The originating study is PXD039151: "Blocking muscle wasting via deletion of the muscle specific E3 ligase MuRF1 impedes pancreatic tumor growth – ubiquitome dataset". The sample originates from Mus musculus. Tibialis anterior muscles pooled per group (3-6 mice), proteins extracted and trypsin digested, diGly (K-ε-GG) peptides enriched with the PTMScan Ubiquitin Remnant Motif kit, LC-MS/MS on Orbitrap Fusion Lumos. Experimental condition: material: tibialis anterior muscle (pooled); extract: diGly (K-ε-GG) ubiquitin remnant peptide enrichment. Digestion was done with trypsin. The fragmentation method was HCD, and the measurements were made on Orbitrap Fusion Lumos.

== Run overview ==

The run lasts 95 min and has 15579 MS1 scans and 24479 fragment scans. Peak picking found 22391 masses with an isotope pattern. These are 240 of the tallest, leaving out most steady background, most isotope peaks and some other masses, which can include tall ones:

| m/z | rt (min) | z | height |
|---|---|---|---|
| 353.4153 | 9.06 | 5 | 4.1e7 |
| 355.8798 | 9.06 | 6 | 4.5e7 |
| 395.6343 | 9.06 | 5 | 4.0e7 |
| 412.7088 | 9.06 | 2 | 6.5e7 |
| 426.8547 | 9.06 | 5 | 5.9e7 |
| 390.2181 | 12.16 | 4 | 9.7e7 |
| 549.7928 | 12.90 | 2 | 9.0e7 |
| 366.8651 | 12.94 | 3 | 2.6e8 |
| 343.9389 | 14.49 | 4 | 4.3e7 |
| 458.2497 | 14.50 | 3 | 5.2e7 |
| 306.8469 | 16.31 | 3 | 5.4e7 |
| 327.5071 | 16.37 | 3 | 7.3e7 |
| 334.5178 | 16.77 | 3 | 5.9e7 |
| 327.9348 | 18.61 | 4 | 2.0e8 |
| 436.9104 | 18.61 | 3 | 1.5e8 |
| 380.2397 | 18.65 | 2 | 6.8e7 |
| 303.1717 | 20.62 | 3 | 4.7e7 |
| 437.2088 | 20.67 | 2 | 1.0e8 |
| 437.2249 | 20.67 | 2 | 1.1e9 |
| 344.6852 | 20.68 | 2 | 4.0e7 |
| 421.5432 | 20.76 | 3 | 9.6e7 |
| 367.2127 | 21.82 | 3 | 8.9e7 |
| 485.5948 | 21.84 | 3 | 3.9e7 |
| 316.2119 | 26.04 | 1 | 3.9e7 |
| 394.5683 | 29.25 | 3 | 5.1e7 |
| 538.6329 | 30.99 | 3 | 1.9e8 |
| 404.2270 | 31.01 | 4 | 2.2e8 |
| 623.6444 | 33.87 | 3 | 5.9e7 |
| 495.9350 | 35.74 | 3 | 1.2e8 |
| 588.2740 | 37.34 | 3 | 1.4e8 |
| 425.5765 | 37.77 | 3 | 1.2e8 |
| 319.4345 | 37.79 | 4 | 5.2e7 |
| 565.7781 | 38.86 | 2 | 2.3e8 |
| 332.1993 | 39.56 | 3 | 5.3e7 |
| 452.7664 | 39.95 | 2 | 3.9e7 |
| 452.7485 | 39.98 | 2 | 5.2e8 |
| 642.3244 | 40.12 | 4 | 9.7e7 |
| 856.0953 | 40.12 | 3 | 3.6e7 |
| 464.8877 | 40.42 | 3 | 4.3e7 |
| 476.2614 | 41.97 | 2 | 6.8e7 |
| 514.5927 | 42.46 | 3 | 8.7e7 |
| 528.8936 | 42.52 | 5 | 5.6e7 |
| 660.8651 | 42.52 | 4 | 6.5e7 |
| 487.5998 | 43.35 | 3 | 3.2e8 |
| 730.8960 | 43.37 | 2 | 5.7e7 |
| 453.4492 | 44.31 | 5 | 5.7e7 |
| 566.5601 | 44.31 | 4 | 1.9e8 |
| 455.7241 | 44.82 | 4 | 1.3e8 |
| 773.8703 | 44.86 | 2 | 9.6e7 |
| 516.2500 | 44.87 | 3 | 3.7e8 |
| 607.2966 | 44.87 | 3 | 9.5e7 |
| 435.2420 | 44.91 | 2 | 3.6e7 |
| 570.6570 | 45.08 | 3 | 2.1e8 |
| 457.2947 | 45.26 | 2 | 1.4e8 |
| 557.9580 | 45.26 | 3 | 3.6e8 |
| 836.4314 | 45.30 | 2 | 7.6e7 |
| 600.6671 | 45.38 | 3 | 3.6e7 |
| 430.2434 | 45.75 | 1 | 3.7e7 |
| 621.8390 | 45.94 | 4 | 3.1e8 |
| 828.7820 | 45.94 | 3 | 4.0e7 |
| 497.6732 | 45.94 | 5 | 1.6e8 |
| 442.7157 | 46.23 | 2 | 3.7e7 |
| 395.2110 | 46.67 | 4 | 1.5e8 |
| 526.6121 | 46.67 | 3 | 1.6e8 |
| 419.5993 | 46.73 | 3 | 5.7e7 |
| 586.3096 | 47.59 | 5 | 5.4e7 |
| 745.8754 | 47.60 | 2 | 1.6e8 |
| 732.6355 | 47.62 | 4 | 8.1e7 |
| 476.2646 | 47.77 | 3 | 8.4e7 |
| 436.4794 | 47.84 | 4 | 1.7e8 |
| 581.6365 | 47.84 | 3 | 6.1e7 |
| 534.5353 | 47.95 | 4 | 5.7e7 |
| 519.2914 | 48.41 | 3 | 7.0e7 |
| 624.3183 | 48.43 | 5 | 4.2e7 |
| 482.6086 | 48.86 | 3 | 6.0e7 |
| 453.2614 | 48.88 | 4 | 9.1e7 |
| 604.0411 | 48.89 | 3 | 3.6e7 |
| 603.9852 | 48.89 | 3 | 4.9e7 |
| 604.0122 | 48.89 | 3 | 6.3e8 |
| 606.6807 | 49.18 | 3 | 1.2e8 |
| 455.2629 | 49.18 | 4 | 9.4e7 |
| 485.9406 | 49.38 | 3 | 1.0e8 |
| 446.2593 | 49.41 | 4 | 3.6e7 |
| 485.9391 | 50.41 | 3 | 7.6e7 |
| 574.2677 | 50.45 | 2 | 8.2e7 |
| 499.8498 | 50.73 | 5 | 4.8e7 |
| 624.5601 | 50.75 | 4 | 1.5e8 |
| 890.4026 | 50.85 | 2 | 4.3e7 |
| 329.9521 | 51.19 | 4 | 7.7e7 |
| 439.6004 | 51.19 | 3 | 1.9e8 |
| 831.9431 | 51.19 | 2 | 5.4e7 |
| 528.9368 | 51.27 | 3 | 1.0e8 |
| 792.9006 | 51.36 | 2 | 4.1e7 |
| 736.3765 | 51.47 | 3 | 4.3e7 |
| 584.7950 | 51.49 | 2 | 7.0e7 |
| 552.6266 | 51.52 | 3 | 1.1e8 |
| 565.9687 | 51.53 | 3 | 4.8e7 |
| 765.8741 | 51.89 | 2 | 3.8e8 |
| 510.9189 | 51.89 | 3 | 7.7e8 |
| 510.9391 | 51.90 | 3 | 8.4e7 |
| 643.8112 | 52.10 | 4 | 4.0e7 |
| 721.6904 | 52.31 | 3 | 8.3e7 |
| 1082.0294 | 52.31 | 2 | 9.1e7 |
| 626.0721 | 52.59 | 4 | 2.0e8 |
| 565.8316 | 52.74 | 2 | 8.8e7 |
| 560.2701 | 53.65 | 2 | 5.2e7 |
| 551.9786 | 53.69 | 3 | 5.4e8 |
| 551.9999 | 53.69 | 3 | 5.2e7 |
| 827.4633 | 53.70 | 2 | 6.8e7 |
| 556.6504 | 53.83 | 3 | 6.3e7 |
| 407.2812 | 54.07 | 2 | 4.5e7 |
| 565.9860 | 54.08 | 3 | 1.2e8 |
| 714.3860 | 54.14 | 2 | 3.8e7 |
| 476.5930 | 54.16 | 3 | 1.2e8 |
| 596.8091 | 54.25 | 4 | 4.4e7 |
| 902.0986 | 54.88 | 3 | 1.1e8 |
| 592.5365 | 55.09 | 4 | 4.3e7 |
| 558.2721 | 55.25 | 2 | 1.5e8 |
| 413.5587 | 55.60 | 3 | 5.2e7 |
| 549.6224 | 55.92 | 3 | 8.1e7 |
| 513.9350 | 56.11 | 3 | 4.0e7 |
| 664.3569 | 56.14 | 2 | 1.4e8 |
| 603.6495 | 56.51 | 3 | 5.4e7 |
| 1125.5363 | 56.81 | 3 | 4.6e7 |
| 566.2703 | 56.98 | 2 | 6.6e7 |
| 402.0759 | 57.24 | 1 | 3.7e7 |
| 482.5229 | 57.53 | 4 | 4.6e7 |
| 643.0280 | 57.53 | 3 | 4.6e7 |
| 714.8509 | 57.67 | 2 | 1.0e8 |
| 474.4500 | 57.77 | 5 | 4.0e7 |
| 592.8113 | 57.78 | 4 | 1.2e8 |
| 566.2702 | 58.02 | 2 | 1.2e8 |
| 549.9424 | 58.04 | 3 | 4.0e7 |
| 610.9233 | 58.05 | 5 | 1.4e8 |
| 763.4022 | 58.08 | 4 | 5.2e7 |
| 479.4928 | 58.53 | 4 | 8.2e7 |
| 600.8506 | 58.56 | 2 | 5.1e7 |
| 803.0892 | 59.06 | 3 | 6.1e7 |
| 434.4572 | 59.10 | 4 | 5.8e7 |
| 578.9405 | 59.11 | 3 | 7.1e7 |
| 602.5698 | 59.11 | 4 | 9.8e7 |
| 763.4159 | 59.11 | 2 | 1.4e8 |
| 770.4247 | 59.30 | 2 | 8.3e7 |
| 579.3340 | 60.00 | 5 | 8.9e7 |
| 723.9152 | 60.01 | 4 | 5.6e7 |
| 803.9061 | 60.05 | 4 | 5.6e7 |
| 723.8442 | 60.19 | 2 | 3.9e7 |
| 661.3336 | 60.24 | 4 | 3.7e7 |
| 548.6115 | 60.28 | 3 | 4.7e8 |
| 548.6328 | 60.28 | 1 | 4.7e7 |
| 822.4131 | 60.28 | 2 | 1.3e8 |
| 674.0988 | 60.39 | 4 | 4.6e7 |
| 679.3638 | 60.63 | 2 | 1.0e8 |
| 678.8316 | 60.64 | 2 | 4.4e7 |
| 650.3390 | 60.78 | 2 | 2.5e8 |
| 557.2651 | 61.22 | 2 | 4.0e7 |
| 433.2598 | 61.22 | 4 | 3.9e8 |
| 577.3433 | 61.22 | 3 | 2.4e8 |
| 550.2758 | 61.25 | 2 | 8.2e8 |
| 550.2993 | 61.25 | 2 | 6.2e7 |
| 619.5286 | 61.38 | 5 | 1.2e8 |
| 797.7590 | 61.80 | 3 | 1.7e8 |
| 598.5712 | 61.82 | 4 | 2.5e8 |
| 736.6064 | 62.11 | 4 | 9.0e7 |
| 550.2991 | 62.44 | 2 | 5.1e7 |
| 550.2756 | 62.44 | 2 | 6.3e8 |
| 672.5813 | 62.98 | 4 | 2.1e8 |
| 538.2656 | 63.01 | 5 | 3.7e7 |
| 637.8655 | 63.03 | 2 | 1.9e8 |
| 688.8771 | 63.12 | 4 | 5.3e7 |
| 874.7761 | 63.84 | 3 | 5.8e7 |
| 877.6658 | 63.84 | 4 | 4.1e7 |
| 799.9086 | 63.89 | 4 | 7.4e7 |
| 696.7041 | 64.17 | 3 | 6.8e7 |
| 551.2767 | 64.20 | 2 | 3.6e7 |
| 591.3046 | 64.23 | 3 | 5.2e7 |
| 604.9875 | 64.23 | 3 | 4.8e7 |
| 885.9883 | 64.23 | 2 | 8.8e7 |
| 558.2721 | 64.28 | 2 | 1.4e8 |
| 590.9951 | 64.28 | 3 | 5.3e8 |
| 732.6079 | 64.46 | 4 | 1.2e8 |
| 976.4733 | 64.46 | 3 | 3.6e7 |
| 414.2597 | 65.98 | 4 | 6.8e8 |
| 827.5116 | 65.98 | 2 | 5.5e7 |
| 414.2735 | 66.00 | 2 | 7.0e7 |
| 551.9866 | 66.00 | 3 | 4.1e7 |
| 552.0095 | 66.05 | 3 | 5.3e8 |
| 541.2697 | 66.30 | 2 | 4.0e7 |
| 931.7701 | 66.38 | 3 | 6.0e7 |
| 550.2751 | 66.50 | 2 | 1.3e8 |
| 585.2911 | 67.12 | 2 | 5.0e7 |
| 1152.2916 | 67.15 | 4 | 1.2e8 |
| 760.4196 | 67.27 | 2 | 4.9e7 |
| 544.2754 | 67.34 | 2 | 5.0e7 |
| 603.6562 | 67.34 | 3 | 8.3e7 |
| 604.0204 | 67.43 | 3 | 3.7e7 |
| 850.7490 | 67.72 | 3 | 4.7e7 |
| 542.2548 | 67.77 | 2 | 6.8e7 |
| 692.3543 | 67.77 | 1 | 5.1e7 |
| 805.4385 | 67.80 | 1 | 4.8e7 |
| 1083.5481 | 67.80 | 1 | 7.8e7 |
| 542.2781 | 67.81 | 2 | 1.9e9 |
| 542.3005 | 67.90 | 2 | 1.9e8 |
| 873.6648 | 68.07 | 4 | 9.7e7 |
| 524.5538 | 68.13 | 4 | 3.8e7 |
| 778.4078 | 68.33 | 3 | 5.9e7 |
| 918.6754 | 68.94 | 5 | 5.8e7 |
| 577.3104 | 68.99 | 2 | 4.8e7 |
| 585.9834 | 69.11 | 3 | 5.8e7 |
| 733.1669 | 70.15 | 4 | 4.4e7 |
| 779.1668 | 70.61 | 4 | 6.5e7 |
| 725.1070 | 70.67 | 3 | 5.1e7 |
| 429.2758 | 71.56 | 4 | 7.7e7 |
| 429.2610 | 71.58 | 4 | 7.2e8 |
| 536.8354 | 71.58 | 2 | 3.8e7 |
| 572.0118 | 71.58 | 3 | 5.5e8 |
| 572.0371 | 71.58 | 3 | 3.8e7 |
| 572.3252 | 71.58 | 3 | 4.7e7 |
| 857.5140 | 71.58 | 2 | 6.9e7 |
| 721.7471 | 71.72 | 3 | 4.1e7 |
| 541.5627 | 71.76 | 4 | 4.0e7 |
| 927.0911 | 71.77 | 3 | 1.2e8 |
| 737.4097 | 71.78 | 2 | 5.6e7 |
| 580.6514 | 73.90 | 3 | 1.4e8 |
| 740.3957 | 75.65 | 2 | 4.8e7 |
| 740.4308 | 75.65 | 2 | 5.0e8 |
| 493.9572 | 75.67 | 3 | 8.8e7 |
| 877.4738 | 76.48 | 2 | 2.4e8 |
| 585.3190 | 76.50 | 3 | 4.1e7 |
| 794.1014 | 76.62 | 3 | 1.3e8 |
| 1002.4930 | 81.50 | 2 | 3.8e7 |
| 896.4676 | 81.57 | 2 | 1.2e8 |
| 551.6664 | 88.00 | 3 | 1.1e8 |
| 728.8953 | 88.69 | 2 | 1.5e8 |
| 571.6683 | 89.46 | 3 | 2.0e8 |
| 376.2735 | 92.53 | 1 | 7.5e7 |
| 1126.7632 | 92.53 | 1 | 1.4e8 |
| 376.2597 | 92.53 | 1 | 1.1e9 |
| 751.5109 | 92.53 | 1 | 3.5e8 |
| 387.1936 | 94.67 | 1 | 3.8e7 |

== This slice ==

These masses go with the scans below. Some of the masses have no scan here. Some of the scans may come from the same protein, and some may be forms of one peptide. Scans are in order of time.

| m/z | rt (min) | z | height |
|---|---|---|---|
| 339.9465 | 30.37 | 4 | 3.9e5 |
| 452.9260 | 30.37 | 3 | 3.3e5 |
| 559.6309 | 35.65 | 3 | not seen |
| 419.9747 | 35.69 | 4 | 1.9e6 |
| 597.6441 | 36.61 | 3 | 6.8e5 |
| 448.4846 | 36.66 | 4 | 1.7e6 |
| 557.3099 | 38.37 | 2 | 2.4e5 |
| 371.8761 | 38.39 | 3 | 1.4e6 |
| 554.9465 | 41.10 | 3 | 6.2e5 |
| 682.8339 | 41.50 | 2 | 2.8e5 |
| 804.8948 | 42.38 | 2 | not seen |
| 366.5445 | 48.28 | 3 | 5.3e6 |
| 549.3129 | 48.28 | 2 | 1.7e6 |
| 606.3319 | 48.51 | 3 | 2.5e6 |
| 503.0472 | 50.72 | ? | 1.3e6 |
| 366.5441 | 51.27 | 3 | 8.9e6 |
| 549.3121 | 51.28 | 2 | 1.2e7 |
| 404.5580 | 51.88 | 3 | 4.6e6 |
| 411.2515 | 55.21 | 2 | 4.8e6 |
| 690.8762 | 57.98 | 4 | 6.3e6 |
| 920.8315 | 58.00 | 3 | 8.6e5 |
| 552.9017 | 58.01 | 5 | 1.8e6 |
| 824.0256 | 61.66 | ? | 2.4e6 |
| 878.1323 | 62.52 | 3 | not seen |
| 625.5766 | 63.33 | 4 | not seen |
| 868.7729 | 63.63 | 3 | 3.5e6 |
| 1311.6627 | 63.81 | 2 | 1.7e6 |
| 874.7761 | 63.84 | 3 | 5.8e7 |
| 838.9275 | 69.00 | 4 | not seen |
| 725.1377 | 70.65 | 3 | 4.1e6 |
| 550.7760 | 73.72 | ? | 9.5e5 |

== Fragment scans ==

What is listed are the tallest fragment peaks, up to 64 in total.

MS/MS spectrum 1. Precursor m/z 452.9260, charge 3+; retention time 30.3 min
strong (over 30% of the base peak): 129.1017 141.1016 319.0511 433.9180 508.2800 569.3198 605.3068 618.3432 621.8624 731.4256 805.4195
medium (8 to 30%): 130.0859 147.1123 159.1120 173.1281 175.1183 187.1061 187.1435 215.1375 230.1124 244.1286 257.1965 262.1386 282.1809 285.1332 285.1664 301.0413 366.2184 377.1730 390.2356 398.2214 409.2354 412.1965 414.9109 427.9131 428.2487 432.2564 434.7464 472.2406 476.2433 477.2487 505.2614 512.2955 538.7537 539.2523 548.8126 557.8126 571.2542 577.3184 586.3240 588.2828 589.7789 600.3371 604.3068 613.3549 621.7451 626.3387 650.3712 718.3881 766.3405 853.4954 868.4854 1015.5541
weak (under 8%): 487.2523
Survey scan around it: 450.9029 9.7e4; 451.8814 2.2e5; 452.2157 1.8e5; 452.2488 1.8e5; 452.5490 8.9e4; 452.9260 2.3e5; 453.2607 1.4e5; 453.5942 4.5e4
Peptide: K(gg)VFHILDKDK
Estimated confidence: 99%
From: Parvalbumin alpha (Pvalb, P32848)
Annotation: 618.3432: y5, 129.1017: y1-H2O, 508.2800: y8^2+, 731.4256: y6, 505.2614: y4, 557.8126: y9^2+, 147.1123: y1, 262.1386: y2, 626.3387: b4, 390.2356: y3, 434.7464: y7^2+, 244.1286: y2-H2O, 130.0859: y1-NH3, 868.4854: y7, 187.1061: y3-NH3^2+, 1015.5541: y8, 600.3371: y5-H2O, 366.2184: y6^2+, 472.2406: int LDKD, 548.8126: y9-H2O^2+, 487.2523: y4-H2O

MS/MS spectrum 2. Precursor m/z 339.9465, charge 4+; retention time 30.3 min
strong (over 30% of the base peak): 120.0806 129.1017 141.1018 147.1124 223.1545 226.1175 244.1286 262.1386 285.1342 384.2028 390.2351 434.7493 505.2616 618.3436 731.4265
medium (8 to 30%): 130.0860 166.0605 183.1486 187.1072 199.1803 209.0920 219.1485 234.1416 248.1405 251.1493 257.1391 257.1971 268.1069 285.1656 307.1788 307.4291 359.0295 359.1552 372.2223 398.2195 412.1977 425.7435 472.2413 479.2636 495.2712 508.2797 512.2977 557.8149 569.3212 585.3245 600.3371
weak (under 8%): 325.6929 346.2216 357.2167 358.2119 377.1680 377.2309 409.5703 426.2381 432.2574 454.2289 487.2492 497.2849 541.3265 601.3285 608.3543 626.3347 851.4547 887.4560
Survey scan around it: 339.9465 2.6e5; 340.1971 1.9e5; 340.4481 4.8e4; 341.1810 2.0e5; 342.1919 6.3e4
The same neutral mass as scan 1, in a different charge state and at about the same time. Recurring here: that scan's y2, y3, y4, y5, y6, y7^2+, y8^2+ and y9^2+.
Peptide: K(gg)VFHILDKDK
Estimated confidence: 99%
From: Parvalbumin alpha (Pvalb, P32848)
Annotation: 129.1017: y1-H2O, 618.3436: y5, 285.1342: int FH, 120.0806: imm. F, 262.1386: y2, 505.2616: y4, 731.4265: y6, 244.1286: y2-H2O, 390.2351: y3, 223.1545: int HI-CO, 147.1124: y1, 384.2028: int VFH, 434.7493: y7^2+, 251.1493: int HI, 130.0860: y1-NH3, 257.1391: int FH-CO, 508.2797: y8^2+, 398.2195: int FHI, 472.2413: int LDKD, 359.1552: int DKD, 187.1072: y3-NH3^2+, 479.2636: int HILD, 600.3371: y5-H2O, 372.2223: y3-H2O, 557.8149: y9^2+, 425.7435: y7-H2O^2+, 497.2849: int VFHI, 426.2381: y7-NH3^2+, 626.3347: b4, 357.2167: y6-H2O^2+, 487.2492: y4-H2O, 851.4547: y7-NH3

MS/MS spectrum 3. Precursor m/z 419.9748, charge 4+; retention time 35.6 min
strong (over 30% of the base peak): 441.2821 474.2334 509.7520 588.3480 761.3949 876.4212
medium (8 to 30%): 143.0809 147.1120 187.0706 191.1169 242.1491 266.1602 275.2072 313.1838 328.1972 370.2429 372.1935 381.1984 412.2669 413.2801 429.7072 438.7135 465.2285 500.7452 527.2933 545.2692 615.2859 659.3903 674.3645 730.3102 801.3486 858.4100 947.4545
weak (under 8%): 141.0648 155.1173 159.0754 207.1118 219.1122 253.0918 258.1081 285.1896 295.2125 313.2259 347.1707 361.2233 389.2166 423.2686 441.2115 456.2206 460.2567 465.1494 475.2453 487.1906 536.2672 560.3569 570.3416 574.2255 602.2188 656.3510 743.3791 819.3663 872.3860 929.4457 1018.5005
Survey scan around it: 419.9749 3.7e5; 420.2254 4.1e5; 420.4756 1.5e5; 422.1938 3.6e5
Peptide: KAIGAFAAADSFDHKK
Estimated confidence: 99%
From: Parvalbumin alpha (Pvalb, P32848)
Annotation: 441.2821: b5, 588.3480: b6, 876.4212: y7, 761.3949: y6, 474.2334: y8^2+, 509.7520: y9^2+, 412.2669: y3, 143.0809: int AA, 381.1984: y6^2+, 465.2285: y8-H2O^2+, 947.4545: y8, 438.7135: y7^2+, 545.2692: y10^2+, 659.3903: b7, 429.7072: y7-H2O^2+, 527.2933: y4, 266.1602: int HK, 500.7452: y9-H2O^2+, 674.3645: y5, 370.2429: b4, 372.1935: y6-H2O^2+, 275.2072: y2, 858.4100: y7-H2O, 147.1120: y1, 242.1491: int AIG, 187.0706: int AD, 191.1169: int AF-CO, 258.1081: int AAD, 743.3791: y6-H2O, 560.3569: a6, 536.2672: y10-H2O^2+, 313.2259: b3, 159.0754: int AD-CO, 656.3510: y5-H2O, 295.2125: b3-H2O, 570.3416: b6-H2O, 389.2166: int IGAF, 219.1122: int AF, 253.0918: int DH, 347.1707: int GAFA, 1018.5005: y9, 929.4457: y8-H2O, 487.1906: int SFDH, 423.2686: b5-H2O

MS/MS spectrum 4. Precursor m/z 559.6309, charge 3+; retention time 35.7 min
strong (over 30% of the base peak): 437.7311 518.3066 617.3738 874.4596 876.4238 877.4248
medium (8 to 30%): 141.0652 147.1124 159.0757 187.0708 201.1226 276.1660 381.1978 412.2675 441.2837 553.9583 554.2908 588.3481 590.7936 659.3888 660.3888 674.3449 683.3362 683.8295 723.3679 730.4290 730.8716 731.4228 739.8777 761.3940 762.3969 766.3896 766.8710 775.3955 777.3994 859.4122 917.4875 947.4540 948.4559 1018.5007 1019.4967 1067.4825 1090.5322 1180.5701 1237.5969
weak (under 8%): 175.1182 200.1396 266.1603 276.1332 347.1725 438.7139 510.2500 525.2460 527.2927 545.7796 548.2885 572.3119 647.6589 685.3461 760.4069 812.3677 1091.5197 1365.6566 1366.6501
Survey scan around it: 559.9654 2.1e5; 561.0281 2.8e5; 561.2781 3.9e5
The same neutral mass as scan 3, at another charge and at about the same time. The peaks in common include that scan's y3, y4, y6, y6^2+, y7, y7^2+, y8 and y9.
Peptide: KAIGAFAAADSFDHKK
Estimated confidence: 99%
From: Parvalbumin alpha (Pvalb, P32848)
Annotation: 876.4238: y7, 659.3888: b7, 554.2908: p-NH3^3+ M+1, 730.4290: b8, 947.4540: y8, 588.3481: b6, 761.3940: y6, 1018.5007: y9, 412.2675: y3, 553.9583: p-NH3^3+, 441.2837: b5, 766.3896: y15-NH3^2+, 147.1124: y1, 381.1978: y6^2+, 730.8716: y14-NH3^2+, 347.1725: int GAFA, 527.2927: y4, 276.1332: int GAF, 200.1396: b2, 438.7139: y7^2+

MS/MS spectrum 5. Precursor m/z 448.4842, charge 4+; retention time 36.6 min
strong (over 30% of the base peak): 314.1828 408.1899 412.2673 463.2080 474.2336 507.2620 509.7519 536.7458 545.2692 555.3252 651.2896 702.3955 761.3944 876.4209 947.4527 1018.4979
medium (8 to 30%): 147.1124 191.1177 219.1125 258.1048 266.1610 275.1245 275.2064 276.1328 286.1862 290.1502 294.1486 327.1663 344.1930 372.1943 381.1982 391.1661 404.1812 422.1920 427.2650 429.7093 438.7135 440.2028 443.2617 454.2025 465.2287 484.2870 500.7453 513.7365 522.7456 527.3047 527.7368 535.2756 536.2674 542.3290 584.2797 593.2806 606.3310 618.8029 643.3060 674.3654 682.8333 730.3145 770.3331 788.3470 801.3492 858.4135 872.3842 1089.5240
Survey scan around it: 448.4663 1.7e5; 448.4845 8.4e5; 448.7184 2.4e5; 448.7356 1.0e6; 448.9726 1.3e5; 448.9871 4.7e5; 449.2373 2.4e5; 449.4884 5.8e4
Compared with scan 4, this peptide measures about 114.04 Da heavier. The peaks in common include scan 4's y1, y3, y6, y6^2+, y7, y7^2+, y8 and y9. Moved by the same mass: that scan's b2 to 314.1828, b5 to 555.3252, b6 to 702.3955.
Peptide: K(gg)AIGAFAAADSFDHKK
Estimated confidence: 99%
From: Parvalbumin alpha (Pvalb, P32848)
Annotation: 555.3252: b5, 509.7519: y9^2+, 876.4209: y7, 545.2692: y10^2+, 702.3955: b6, 947.4527: y8, 761.3944: y6, 474.2336: y8^2+, 507.2620: b10-NH3^2+, 314.1828: b2, 1018.4979: y9, 412.2673: y3, 484.2870: b4, 191.1177: int AF-CO, 465.2287: y8-H2O^2+, 500.7453: y9-H2O^2+, 381.1982: y6^2+, 674.3654: y5, 219.1125: int AF, 536.2674: y10-H2O^2+, 276.1328: int GAF, 618.8029: y11^2+, 438.7135: y7^2+, 682.8333: y13^2+, 147.1124: y1, 427.2650: b3, 286.1862: a2, 1089.5240: y10, 429.7093: y7-H2O^2+, 290.1502: int AFA, 858.4135: y7-H2O, 266.1610: int HK, 275.2064: y2, 372.1943: y6-H2O^2+

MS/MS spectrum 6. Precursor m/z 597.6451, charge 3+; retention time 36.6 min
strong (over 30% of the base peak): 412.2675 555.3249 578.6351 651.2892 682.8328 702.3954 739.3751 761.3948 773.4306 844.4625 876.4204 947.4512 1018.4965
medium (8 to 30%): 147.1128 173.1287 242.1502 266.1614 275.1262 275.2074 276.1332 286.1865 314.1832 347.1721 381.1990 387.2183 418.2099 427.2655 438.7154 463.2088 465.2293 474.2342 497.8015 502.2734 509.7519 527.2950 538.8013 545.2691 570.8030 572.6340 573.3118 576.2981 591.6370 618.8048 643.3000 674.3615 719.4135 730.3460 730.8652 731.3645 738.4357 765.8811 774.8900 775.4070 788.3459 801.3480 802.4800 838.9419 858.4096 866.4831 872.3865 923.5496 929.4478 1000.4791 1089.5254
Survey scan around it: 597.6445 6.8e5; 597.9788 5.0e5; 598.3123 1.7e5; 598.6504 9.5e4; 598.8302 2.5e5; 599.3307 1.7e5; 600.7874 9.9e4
The same neutral mass as scan 5, in a different charge state and at about the same time. Recurring here: scan 5's y8, y8^2+, y9, y9^2+, y10, y10^2+, y11^2+ and y13^2+.
Peptide: K(gg)AIGAFAAADSFDHKK
Estimated confidence: 99%
From: Parvalbumin alpha (Pvalb, P32848)
Annotation: 876.4204: y7, 947.4512: y8, 702.3954: b6, 773.4306: b7, 1018.4965: y9, 739.3751: y14^2+, 761.3948: y6, 555.3249: b5, 682.8328: y13^2+, 844.4625: b8, 412.2675: y3, 1089.5254: y10, 427.2655: b3, 674.3615: y5, 314.1832: b2, 509.7519: y9^2+, 387.2183: b7^2+, 591.6370: p-H2O^3+, 147.1128: y1, 474.2342: y8^2+, 774.8900: y15^2+, 929.4478: y8-H2O, 381.1990: y6^2+, 858.4096: y7-H2O, 465.2293: y8-H2O^2+, 275.2074: y2, 276.1332: int GAF, 527.2950: y4, 266.1614: int HK, 347.1721: int GAFA, 545.2691: y10^2+, 618.8048: y11^2+, 731.3645: y14-NH3^2+ M+1, 765.8811: y15-H2O^2+, 242.1502: int AIG, 438.7154: y7^2+, 286.1865: a2, 730.8652: y14-NH3^2+, 1000.4791: y9-H2O

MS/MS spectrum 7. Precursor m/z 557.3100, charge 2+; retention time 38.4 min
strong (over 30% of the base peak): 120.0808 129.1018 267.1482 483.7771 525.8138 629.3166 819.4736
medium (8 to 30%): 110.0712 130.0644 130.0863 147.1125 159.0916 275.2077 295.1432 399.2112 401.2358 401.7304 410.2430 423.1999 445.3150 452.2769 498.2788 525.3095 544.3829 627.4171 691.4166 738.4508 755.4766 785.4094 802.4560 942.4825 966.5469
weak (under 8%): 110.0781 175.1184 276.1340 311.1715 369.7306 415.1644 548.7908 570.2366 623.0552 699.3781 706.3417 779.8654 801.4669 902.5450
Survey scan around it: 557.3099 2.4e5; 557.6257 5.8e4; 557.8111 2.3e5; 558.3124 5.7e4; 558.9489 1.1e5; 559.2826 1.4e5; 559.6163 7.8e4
Peptide: FFQM(ox)VGLKK
Estimated confidence: 99%
From: Parvalbumin alpha (Pvalb, P32848)
Annotation: 267.1482: a2, 120.0808: imm. F, 819.4736: y7, 129.1018: y1-H2O, 525.8138: p-CH4SO^2+ M+1, 483.7771: y8^2+, 525.3095: p-CH4SO^2+, 802.4560: y7-NH3, 691.4166: y6, 755.4766: y7-CH4SO, 147.1125: y1, 295.1432: b2, 445.3150: y4, 401.7304: y7-NH3^2+, 627.4171: y6-CH4SO, 544.3829: y5, 275.2077: y2, 966.5469: y8, 410.2430: y7^2+, 130.0863: y1-NH3, 423.1999: b3, 276.1340: int FQ, 902.5450: y8-CH4SO, 570.2366: b4, 548.7908: p-NH3^2+

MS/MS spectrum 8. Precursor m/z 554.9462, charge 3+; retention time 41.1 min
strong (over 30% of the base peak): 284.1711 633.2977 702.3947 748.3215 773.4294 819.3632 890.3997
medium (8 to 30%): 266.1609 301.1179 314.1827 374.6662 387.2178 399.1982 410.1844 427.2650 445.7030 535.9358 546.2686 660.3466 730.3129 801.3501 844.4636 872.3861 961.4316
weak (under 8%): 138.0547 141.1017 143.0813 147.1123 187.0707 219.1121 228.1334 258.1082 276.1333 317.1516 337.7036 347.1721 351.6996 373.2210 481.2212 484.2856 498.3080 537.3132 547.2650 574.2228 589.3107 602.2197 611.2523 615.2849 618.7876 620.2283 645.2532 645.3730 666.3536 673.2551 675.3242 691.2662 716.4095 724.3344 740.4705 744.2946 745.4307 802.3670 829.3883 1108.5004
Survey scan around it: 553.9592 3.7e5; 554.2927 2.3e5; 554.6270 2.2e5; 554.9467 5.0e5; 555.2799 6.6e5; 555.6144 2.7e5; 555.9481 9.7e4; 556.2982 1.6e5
Compared with scan 5, this peptide measures about 128.09 Da lighter. Shared peaks include scan 5's b2, b3, b4, b6 and y1. Shifted by that mass, divided by the ion's charge: that scan's y3 to 284.1711 (y2 here), y5 to 546.2686 (y4 here), y6 to 633.2977 (y5 here), y6^2+ to 317.1516 (y5^2+ here), y7 to 748.3215 (y6 here).
Peptide: K(gg)AIGAFAAADSFDHK
Estimated confidence: 99%
From: Parvalbumin alpha (Pvalb, P32848)
Annotation: 702.3947: b6, 819.3632: y7, 748.3215: y6, 773.4294: b7, 890.3997: y8, 633.2977: y5, 284.1711: y2, 961.4316: y9, 844.4636: b8, 445.7030: y8^2+, 387.2178: b7^2+, 410.1844: y7^2+, 546.2686: y4, 801.3501: y7-H2O, 427.2650: b3, 730.3129: y6-H2O, 374.6662: y6^2+, 872.3861: y8-H2O, 266.1609: y2-H2O, 399.1982: y3, 314.1827: b2, 143.0813: int AA, 481.2212: y9^2+, 317.1516: y5^2+, 675.3242: y13^2+, 147.1123: y1, 615.2849: y5-H2O, 1108.5004: y10, 219.1121: int AF, 618.7876: y12^2+, 351.6996: b6^2+, 347.1721: int GAFA, 258.1082: int AAD, 187.0707: int AD, 537.3132: b5-H2O, 484.2856: b4, 745.4307: a7, 276.1333: int GAF

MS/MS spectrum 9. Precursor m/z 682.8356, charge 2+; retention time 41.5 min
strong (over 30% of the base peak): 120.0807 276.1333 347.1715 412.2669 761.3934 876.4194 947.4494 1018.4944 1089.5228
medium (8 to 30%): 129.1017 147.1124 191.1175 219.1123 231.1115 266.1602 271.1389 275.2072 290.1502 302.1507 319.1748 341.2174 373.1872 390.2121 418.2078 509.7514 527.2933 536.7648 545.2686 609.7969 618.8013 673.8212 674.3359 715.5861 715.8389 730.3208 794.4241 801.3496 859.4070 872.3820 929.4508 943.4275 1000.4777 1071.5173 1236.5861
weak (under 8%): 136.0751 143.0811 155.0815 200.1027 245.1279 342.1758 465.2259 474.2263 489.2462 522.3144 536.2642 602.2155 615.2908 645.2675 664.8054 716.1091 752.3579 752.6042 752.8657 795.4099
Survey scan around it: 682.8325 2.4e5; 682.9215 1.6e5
Relative to scan 3, the neutral mass is about 312.21 Da lighter. Shared peaks include scan 3's y4, y6, y7, y8, y8^2+, y9, y9^2+ and y10^2+. Shifted by that mass: scan 3's b6 to 276.1333 (b3 here), b7 to 347.1715 (b4 here).
Peptide: GAFAAADSFDHKK
Estimated confidence: 99%
From: Parvalbumin alpha (Pvalb, P32848)
Annotation: 120.0807: imm. F, 1018.4944: y9, 947.4494: y8, 276.1333: b3, 876.4194: y7, 1089.5228: y10, 412.2669: y3, 347.1715: b4, 761.3934: y6, 545.2686: y10^2+, 618.8013: y11^2+, 418.2078: b5, 219.1123: int AF, 319.1748: a4, 390.2121: a5, 129.1017: y1-H2O, 1000.4777: y9-H2O, 191.1175: int AF-CO, 290.1502: int AFA, 275.2072: y2, 266.1602: int HK, 509.7514: y9^2+, 673.8212: p-H2O^2+, 147.1124: y1, 929.4508: y8-H2O, 609.7969: y11-H2O^2+, 1236.5861: y11, 1071.5173: y10-H2O, 527.2933: y4, 465.2259: y8-H2O^2+, 143.0811: int AA, 489.2462: b6, 474.2263: y8^2+, 536.2642: y10-H2O^2+

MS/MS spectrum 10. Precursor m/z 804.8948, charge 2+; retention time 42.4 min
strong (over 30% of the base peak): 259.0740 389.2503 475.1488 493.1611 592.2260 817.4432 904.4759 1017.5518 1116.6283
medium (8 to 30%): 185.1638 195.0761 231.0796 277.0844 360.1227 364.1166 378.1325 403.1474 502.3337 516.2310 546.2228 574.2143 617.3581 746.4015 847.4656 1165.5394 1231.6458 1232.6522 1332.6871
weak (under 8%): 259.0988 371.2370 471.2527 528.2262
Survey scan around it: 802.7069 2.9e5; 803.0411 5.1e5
Peptide: (ac)-SM(ox)TDVLSAEDIK(gg)K
Estimated confidence: 90%
Other possibilities: (ac)-SM(ox)TDVLSAEDIKK(gg) 5%
Same sequence; the site is what is uncertain.
From: Parvalbumin alpha (Pvalb, P32848)
Annotation (first sequence): 904.4759: y7, 259.0740: b2-H2O, 1017.5518: y8, 493.1611: b4, 389.2503: y2, 475.1488: b4-H2O, 817.4432: y6, 592.2260: b5, 1116.6283: y9, 1232.6522: y10 M+1, 277.0844: b2, 617.3581: y4, 1231.6458: y10, 502.3337: y3, 1332.6871: y11, 360.1227: b3-H2O, 378.1325: b3, 746.4015: y5, 574.2143: b5-H2O, 364.1166: int M(ox)TD, 403.1474: int SAED, 371.2370: y2-H2O, 528.2262: b5-CH4SO, 471.2527: int DIK(gg)

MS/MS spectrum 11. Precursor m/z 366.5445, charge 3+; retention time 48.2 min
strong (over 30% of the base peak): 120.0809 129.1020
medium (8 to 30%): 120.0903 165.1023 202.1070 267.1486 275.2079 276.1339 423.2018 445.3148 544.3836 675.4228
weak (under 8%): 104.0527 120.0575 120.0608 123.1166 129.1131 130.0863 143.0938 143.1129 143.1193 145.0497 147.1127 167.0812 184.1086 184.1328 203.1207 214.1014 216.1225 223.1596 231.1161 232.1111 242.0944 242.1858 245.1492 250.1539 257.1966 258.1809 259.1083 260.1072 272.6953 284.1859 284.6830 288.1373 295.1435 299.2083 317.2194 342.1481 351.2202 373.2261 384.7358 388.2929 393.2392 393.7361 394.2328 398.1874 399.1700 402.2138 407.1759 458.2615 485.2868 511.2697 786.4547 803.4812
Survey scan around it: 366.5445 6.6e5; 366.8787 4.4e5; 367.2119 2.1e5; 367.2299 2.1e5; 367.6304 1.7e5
Compared with scan 7, the neutral mass is about 15.99 Da lighter. Shared peaks include scan 7's b2, b3, y1, y2, y4 and y5. Shifted by that mass: that scan's y6 to 675.4228, y7 to 803.4812.
Peptide: FFQMVGLKK
Estimated confidence: 99%
From: Parvalbumin alpha (Pvalb, P32848)
Annotation: 120.0809: imm. F, 129.1020: y1-H2O, 445.3148: y4, 267.1486: a2, 275.2079: y2, 423.2018: b3, 675.4228: y6, 276.1339: int FQ, 544.3836: y5, 393.7361: y7-NH3^2+, 147.1127: y1, 295.1435: b2, 130.0863: y1-NH3, 288.1373: int MVG, 104.0527: imm. M, 257.1966: y2-H2O, 786.4547: y7-NH3, 242.1858: int LK, 388.2929: y3, 260.1072: int QM, 203.1207: int MV-CO, 299.2083: int GLK, 232.1111: int QM-CO, 272.6953: y5^2+, 407.1759: int FQM, 231.1161: int MV, 803.4812: y7, 258.1809: y2-NH3, 223.1596: y4^2+

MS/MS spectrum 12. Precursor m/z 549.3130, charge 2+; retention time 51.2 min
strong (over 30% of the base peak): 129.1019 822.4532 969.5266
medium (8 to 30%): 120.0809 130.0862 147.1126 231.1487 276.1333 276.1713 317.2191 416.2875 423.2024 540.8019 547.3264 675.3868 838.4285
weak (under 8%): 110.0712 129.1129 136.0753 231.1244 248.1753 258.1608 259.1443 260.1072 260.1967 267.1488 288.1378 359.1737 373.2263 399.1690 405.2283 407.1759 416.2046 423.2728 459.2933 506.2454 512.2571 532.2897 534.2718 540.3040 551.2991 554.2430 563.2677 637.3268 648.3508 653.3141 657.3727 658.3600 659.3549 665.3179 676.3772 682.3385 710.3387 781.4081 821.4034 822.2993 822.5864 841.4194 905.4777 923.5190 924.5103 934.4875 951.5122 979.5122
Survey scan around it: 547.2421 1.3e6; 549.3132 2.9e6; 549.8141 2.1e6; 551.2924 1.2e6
Peptide: KFFQMVGLK
Estimated confidence: 99%
From: Parvalbumin alpha (Pvalb, P32848)
Annotation: 129.1019: y1-H2O, 822.4532: y7, 969.5266: y8, 317.2191: y3, 147.1126: y1, 540.8019: p-NH3^2+, 547.3264: y5, 416.2875: y4, 675.3868: y6, 130.0862: y1-NH3, 276.1713: b2, 120.0809: imm. F, 838.4285: b7, 276.1333: int FQ, 423.2024: int FFQ, 658.3600: y6-NH3, 259.1443: b2-NH3, 951.5122: b8, 260.1967: y2, 258.1608: b2-H2O, 682.3385: b5, 407.1759: int FQM, 554.2430: int FFQM, 781.4081: b6, 405.2283: b3-H2O, 551.2991: b4, 534.2718: b4-NH3, 506.2454: int FQMV, 267.1488: b4-H2O^2+, 665.3179: b5-NH3, 821.4034: b7-NH3, 540.3040: p-H2O^2+, 923.5190: a8, 934.4875: b8-NH3, 248.1753: a2, 260.1072: int QM, 288.1378: int MVG, 359.1737: int QMV

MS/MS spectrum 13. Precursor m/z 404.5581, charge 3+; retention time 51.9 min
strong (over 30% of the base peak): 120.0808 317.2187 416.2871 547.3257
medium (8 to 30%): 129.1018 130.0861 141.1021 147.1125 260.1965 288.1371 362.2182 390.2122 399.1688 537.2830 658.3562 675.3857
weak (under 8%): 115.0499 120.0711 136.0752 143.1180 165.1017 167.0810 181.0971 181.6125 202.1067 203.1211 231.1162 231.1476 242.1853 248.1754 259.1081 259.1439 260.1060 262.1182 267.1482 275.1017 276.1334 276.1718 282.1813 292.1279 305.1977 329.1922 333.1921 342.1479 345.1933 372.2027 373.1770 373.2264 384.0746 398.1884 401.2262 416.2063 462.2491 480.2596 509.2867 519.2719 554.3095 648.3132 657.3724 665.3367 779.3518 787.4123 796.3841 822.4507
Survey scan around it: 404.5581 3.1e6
Relative to scan 12, the neutral mass is about 114.04 Da heavier. Shared peaks include scan 12's y1, y2, y3, y4, y5, y6 and y7. Moved by the same mass: that scan's b2 to 390.2122, b4 to 665.3367, b5 to 796.3841.
Peptide: K(gg)FFQMVGLK
Estimated confidence: 99%
From: Parvalbumin alpha (Pvalb, P32848)
Annotation: 120.0808: imm. F, 317.2187: y3, 416.2871: y4, 547.3257: y5, 658.3562: y6-NH3, 147.1125: y1, 390.2122: b2, 537.2830: b3, 362.2182: a2, 129.1018: y1-H2O, 288.1371: int MVG, 130.0861: y1-NH3, 675.3857: y6, 260.1965: y2, 665.3367: b4, 276.1334: int FQ, 203.1211: int MV-CO, 231.1162: int MV, 648.3132: b4-NH3, 822.4507: y7, 509.2867: a3, 260.1060: int QM, 796.3841: b5, 242.1853: y2-H2O, 519.2719: b3-H2O, 779.3518: b5-NH3, 372.2027: b2-H2O

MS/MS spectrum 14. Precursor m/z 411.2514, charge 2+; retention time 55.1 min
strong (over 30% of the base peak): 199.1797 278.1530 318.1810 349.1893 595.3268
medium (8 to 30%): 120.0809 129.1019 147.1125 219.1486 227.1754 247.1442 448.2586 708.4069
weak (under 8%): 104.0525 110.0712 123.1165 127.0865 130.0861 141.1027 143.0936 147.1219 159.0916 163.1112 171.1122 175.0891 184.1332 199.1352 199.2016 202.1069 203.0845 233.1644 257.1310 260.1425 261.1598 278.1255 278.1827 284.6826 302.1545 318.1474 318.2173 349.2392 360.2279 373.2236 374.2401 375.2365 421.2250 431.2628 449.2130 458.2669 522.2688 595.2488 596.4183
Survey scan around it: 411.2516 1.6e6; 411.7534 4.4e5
Peptide: LIFVAMK
Estimated confidence: 99%
From: Trimeric intracellular cation channel type A (Tmem38a, Q3TMP8)
Annotation: 199.1797: a2, 595.3268: y5, 318.1810: int FVA, 349.1893: y3, 278.1530: y2, 247.1442: int FV, 147.1125: y1, 448.2586: y4, 227.1754: b2, 219.1486: int FV-CO, 708.4069: y6, 129.1019: y1-H2O, 120.0809: imm. F, 130.0861: y1-NH3, 261.1598: int IF, 360.2279: int IFV, 260.1425: y2-H2O, 233.1644: int IF-CO, 175.0891: int AM-CO, 431.2628: int IFVA, 203.0845: int AM, 104.0525: imm. M, 374.2401: b3, 302.1545: int VAM, 171.1122: int VA

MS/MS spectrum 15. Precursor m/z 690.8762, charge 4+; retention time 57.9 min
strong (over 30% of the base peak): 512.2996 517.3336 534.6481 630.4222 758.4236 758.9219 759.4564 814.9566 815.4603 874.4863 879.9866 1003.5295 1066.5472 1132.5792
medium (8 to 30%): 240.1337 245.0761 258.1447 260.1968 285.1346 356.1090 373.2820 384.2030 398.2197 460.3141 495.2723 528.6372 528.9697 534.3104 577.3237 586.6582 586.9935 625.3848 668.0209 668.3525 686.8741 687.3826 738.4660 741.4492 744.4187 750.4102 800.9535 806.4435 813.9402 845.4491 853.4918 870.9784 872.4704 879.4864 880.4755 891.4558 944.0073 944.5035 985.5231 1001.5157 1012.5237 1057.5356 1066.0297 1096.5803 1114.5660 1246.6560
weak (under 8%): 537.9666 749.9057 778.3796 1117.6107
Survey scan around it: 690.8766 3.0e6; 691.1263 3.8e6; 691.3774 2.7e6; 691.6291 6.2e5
Peptide: KVFHILDKDKSGFIEEDELGSILK
Estimated confidence: 99%
From: Parvalbumin alpha (Pvalb, P32848)
Annotation: 517.3336: y5, 1003.5295: y9, 874.4863: y8, 630.4222: y6, 759.4564: y7, 815.4603: b14^2+ M+1, 1132.5792: y10, 512.2996: b4, 758.9219: b13^2+ M+1, 814.9566: b14^2+, 758.4236: b13^2+, 879.9866: b15^2+ M+1, 260.1968: y2, 1066.0297: b18^2+, 1001.5157: b17^2+, 879.4864: b15^2+, 625.3848: b5, 668.3525: b17^3+ M+1, 285.1346: int FH, 1114.5660: y10-H2O, 853.4918: b7, 985.5231: y9-H2O, 944.5035: b16^2+ M+1, 245.0761: int ED, 741.4492: y7-H2O, 460.3141: y4, 750.4102: y20^3+, 1057.5356: b18-NH3^2+, 586.9935: b15^3+ M+1, 240.1337: int LGS-H2O, 398.2197: int FHI, 668.0209: b17^3+, 384.2030: int VFH, 738.4660: b6, 806.4435: b14-NH3^2+, 944.0073: b16^2+, 258.1447: int LGS, 586.6582: b15^3+, 495.2723: b4-NH3, 373.2820: y3, 870.9784: b15-NH3^2+, 749.9057: b13-NH3^2+

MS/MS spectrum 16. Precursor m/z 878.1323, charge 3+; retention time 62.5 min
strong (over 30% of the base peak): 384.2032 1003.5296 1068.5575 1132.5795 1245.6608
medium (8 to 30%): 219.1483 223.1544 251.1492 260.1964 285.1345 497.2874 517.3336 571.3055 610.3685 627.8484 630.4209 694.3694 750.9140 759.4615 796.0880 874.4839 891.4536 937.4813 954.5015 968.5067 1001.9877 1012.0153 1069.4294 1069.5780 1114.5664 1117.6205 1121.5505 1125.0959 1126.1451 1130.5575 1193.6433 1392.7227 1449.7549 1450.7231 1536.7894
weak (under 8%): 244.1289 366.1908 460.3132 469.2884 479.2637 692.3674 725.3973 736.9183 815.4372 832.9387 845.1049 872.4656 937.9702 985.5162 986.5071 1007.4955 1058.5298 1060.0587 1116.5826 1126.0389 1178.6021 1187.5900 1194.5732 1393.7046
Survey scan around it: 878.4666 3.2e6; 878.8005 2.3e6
Compared with scan 15, the neutral mass is about 128.10 Da lighter. Shared peaks include scan 15's y2, y4, y5, y6, y7, y8, y9 and y10. Moved by the same mass, divided by the ion's charge: scan 15's b4 to 384.2032 (b3 here), b5 to 497.2874 (b4 here), b6 to 610.3685 (b5 here), b7 to 725.3973 (b6 here), b13^2+ to 694.3694 (b12^2+ here).
Peptide: VFHILDKDKSGFIEEDELGSILK
Estimated confidence: 99%
From: Parvalbumin alpha (Pvalb, P32848)
Annotation: 384.2032: b3, 1132.5795: y10, 1068.5575: y19^2+, 1003.5296: y9, 1245.6608: y11, 497.2874: b4, 796.0880: y21^3+, 1125.0959: y20^2+, 251.1492: int HI, 1536.7894: y14, 260.1964: y2, 874.4839: y8, 517.3336: y5, 1449.7549: y13, 223.1544: int HI-CO, 1012.0153: y18^2+, 954.5015: y17^2+, 759.4615: y7, 219.1483: a2, 285.1345: int FH, 630.4209: y6, 610.3685: b5, 750.9140: b13^2+, 1193.6433: y21^2+, 694.3694: b12^2+, 1001.9877: b17^2+, 1121.5505: b20-H2O^2+, 968.5067: b8, 1114.5664: y10-H2O, 1130.5575: b20^2+, 937.4813: b16^2+, 1392.7227: y12, 1060.0587: y19-NH3^2+, 1058.5298: b18^2+, 845.1049: y22^3+, 725.3973: b6, 815.4372: b14^2+, 366.1908: b3-H2O, 469.2884: a4, 1116.5826: y20-NH3^2+, 460.3132: y4, 986.5071: y9-NH3, 872.4656: p-NH3^3+, 479.2637: int HILD, 985.5162: y9-H2O, 244.1289: int DK, 832.9387: y15^2+, 1178.6021: b21-NH3^2+

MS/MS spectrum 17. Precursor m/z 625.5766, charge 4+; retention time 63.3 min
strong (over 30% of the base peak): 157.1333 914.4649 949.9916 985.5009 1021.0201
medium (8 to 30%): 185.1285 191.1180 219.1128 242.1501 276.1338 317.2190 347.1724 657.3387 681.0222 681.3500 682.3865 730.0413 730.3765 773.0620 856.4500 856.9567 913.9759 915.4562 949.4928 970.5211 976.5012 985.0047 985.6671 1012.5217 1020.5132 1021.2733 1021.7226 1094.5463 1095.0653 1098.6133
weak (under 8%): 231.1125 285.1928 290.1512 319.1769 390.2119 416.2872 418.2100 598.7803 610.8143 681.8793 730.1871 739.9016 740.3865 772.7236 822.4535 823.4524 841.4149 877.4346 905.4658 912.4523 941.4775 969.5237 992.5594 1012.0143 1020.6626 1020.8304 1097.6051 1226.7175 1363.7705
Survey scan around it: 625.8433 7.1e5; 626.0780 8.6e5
Against scan 12, the neutral mass is about 1401.67 Da heavier. Shared peaks include that scan's y3, y4, y7 and y8.
Peptide: AIGAFAAADSFDHKKFFQMVGLK
Estimated confidence: 99%
From: Parvalbumin alpha (Pvalb, P32848)
Annotation: 157.1333: a2, 985.0047: y17^2+, 276.1338: int GAF, 949.4928: y16^2+, 856.9567: y14^2+ M+1, 1020.5132: y18^2+, 242.1501: b3, 185.1285: b2, 913.9759: y15^2+, 347.1724: int GAFA, 856.4500: y14^2+, 976.5012: y17-NH3^2+, 1012.5217: y18-NH3^2+ M+1, 317.2190: y3, 290.1512: int AFA, 969.5237: y8, 1012.0143: y18-NH3^2+, 823.4524: y7 M+1, 416.2872: y4, 822.4535: y7

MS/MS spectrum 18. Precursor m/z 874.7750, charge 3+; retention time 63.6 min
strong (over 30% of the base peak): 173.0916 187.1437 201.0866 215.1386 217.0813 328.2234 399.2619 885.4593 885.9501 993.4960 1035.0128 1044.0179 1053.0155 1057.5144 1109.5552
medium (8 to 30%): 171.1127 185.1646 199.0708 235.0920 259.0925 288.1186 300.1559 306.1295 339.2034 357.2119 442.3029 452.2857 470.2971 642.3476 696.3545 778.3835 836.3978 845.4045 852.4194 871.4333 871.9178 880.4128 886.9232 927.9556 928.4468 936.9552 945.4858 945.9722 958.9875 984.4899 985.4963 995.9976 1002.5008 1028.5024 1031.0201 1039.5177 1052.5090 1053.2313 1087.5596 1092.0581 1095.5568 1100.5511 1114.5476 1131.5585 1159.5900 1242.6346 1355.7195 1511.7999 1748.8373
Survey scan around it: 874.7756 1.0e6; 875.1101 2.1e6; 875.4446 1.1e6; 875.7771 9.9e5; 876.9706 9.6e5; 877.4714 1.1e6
Peptide: TLLAAGDKDGDGKIGVEEFSTLVAES
Estimated confidence: 99%
From: Parvalbumin alpha (Pvalb, P32848)
Annotation: 1044.0179: b21-H2O^2+, 217.0813: y2-H2O, 187.1437: a2, 215.1386: b2, 201.0866: int AE, 885.4593: b9, 328.2234: b3, 1053.0155: b21^2+, 1057.5144: b11, 173.0916: int AE-CO, 993.4960: b20-H2O^2+, 399.2619: b4, 1109.5552: b22^2+, 288.1186: y3-H2O, 958.9875: b19^2+, 1100.5511: b22-H2O^2+, 1242.6346: b13, 1002.5008: b20^2+, 235.0920: y2, 470.2971: b5, 306.1295: y3, 1355.7195: b14, 171.1127: int IG, 452.2857: b5-H2O, 1511.7999: b16, 1039.5177: b11-H2O, 642.3476: b7, 1114.5476: b12, 442.3029: a5, 300.1559: int VAE, 259.0925: int EE

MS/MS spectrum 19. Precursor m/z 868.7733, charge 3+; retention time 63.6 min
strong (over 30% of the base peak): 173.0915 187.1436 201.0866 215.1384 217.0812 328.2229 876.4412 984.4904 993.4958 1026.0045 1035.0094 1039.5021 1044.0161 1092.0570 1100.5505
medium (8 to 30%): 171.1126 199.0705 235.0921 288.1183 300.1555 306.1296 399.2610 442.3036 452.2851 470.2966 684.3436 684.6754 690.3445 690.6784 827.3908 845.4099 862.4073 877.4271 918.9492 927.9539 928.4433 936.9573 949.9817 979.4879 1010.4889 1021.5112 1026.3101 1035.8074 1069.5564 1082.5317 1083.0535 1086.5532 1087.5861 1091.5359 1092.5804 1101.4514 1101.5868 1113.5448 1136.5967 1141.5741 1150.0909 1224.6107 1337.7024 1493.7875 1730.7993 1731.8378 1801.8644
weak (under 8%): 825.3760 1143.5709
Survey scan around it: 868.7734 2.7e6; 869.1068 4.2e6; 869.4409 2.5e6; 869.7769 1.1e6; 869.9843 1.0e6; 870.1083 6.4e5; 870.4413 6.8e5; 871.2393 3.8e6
Peptide: TLLAAGD(-h2o)KDGDGKIGVEEFSTLVAES
Estimated confidence: 30%
Other possibilities: TLLAAGDKD(-h2o)GDGKIGVEEFSTLVAES 30%; TLLAAGDKDGD(-h2o)GKIGVEEFSTLVAES 30%
Same sequence; the site is what is uncertain.
From: Parvalbumin alpha (Pvalb, P32848)
Annotation (first sequence): 1035.0094: b21-H2O^2+, 187.1436: a2, 217.0812: y2-H2O, 215.1384: b2, 201.0866: int AE, 1044.0161: b21^2+, 328.2229: b3, 984.4904: b20-H2O^2+, 1100.5505: b22^2+, 1039.5021: b11, 876.4412: b18^2+, 173.0915: int AE-CO, 993.4958: b20^2+, 288.1183: y3-H2O, 399.2610: b4, 1224.6107: b13, 1337.7024: b14, 949.9817: b19^2+, 470.2966: b5, 235.0921: y2, 306.1296: y3, 1493.7875: b16, 1150.0909: b23^2+, 1141.5741: b23-NH3^2+, 171.1126: int IG, 300.1555: int VAE, 442.3036: a5, 452.2851: b5-H2O

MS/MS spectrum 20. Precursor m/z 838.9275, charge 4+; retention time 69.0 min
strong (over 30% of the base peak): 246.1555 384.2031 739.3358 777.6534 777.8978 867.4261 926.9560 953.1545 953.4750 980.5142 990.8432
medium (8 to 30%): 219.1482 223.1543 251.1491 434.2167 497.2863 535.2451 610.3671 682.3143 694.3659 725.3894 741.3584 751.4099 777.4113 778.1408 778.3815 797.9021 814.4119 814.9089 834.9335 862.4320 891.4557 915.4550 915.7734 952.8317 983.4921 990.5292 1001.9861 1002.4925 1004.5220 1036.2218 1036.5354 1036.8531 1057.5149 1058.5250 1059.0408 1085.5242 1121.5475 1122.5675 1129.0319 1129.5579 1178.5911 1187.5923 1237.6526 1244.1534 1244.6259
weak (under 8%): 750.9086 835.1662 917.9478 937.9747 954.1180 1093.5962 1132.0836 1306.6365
Compared with scan 16, this peptide measures about 720.31 Da heavier. Recurring here: that scan's b3, b4, b5, b6, b12^2+, b13^2+, b17^2+ and b18^2+. Shifted by that mass: scan 16's y2 to 980.5142 (y9 here), y5 to 1237.6526 (y12 here).
Peptide: VFHILDKDKSGFIEEDELGSILKGFSSDAR
Estimated confidence: 90%
From: Parvalbumin alpha (Pvalb, P32848)
Annotation: 739.3358: y7, 246.1555: y2, 384.2031: b3, 867.4261: y8, 980.5142: y9, 926.9560: y17^2+, 1036.5354: b28^3+, 497.2863: b4, 983.4921: y18^2+, 1002.4925: b17^2+ M+1, 1237.6526: y12, 862.4320: y16^2+, 1121.5475: b20-H2O^2+, 251.1491: int HI, 682.3143: y6, 1001.9861: b17^2+, 223.1543: int HI-CO, 1085.5242: y20^2+, 219.1482: a2, 1058.5250: b18^2+, 1129.0319: y21^2+, 434.2167: y8^2+, 694.3659: b12^2+, 797.9021: y15^2+, 610.3671: b5, 535.2451: y5, 1178.5911: b21-NH3^2+, 751.4099: b13^2+ M+1, 725.3894: b6, 917.9478: y17-H2O^2+, 750.9086: b13^2+, 1093.5962: y10

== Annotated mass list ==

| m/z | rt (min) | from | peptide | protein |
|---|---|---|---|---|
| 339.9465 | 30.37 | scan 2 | K(gg)VFHILDKDK | Pvalb |
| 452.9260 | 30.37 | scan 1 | K(gg)VFHILDKDK | Pvalb |
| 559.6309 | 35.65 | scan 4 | KAIGAFAAADSFDHKK | Pvalb |
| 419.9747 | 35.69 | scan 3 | KAIGAFAAADSFDHKK | Pvalb |
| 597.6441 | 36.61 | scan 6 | K(gg)AIGAFAAADSFDHKK | Pvalb |
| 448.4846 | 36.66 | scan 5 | K(gg)AIGAFAAADSFDHKK | Pvalb |
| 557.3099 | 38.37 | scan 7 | FFQM(ox)VGLKK | Pvalb |
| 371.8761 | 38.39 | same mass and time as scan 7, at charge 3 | FFQM(ox)VGLKK | Pvalb |
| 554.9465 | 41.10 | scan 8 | K(gg)AIGAFAAADSFDHK | Pvalb |
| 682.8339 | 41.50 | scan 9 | GAFAAADSFDHKK | Pvalb |
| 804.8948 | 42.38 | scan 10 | (ac)-SM(ox)TDVLSAEDIK(gg)K (site uncertain) | Pvalb |
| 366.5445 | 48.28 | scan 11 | FFQMVGLKK | Pvalb |
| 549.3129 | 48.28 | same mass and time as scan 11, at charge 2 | FFQMVGLKK | Pvalb |
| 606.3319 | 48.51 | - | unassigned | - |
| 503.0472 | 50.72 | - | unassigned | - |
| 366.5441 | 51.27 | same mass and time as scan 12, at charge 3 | KFFQMVGLK | Pvalb |
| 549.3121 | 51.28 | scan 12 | KFFQMVGLK | Pvalb |
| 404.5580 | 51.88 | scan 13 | K(gg)FFQMVGLK | Pvalb |
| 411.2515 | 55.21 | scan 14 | LIFVAMK | Tmem38a |
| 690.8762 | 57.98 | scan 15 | KVFHILDKDKSGFIEEDELGSILK | Pvalb |
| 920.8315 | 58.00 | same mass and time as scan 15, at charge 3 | KVFHILDKDKSGFIEEDELGSILK | Pvalb |
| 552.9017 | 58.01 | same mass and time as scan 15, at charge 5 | KVFHILDKDKSGFIEEDELGSILK | Pvalb |
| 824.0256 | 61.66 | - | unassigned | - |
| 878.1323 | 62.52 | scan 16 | VFHILDKDKSGFIEEDELGSILK | Pvalb |
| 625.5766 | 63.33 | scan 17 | AIGAFAAADSFDHKKFFQMVGLK | Pvalb |
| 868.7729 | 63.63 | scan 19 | TLLAAGD(-h2o)KDGDGKIGVEEFSTLVAES (site uncertain) | Pvalb |
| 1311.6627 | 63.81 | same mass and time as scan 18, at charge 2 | TLLAAGDKDGDGKIGVEEFSTLVAES | Pvalb |
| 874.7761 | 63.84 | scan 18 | TLLAAGDKDGDGKIGVEEFSTLVAES | Pvalb |
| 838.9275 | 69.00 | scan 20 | VFHILDKDKSGFIEEDELGSILKGFSSDAR | Pvalb |
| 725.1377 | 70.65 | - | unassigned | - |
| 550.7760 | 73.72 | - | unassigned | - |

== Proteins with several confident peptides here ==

- Scans 1, 2, 3, 4, 5, 6, 7, 8, 9, 10, 11, 12, 13, 15, 16, 17, 18, 19 and 20: 12 peptides of Parvalbumin alpha (Pvalb, P32848). These scans cover residues 2-38, 46-76 and 85-110 of its 110 residues.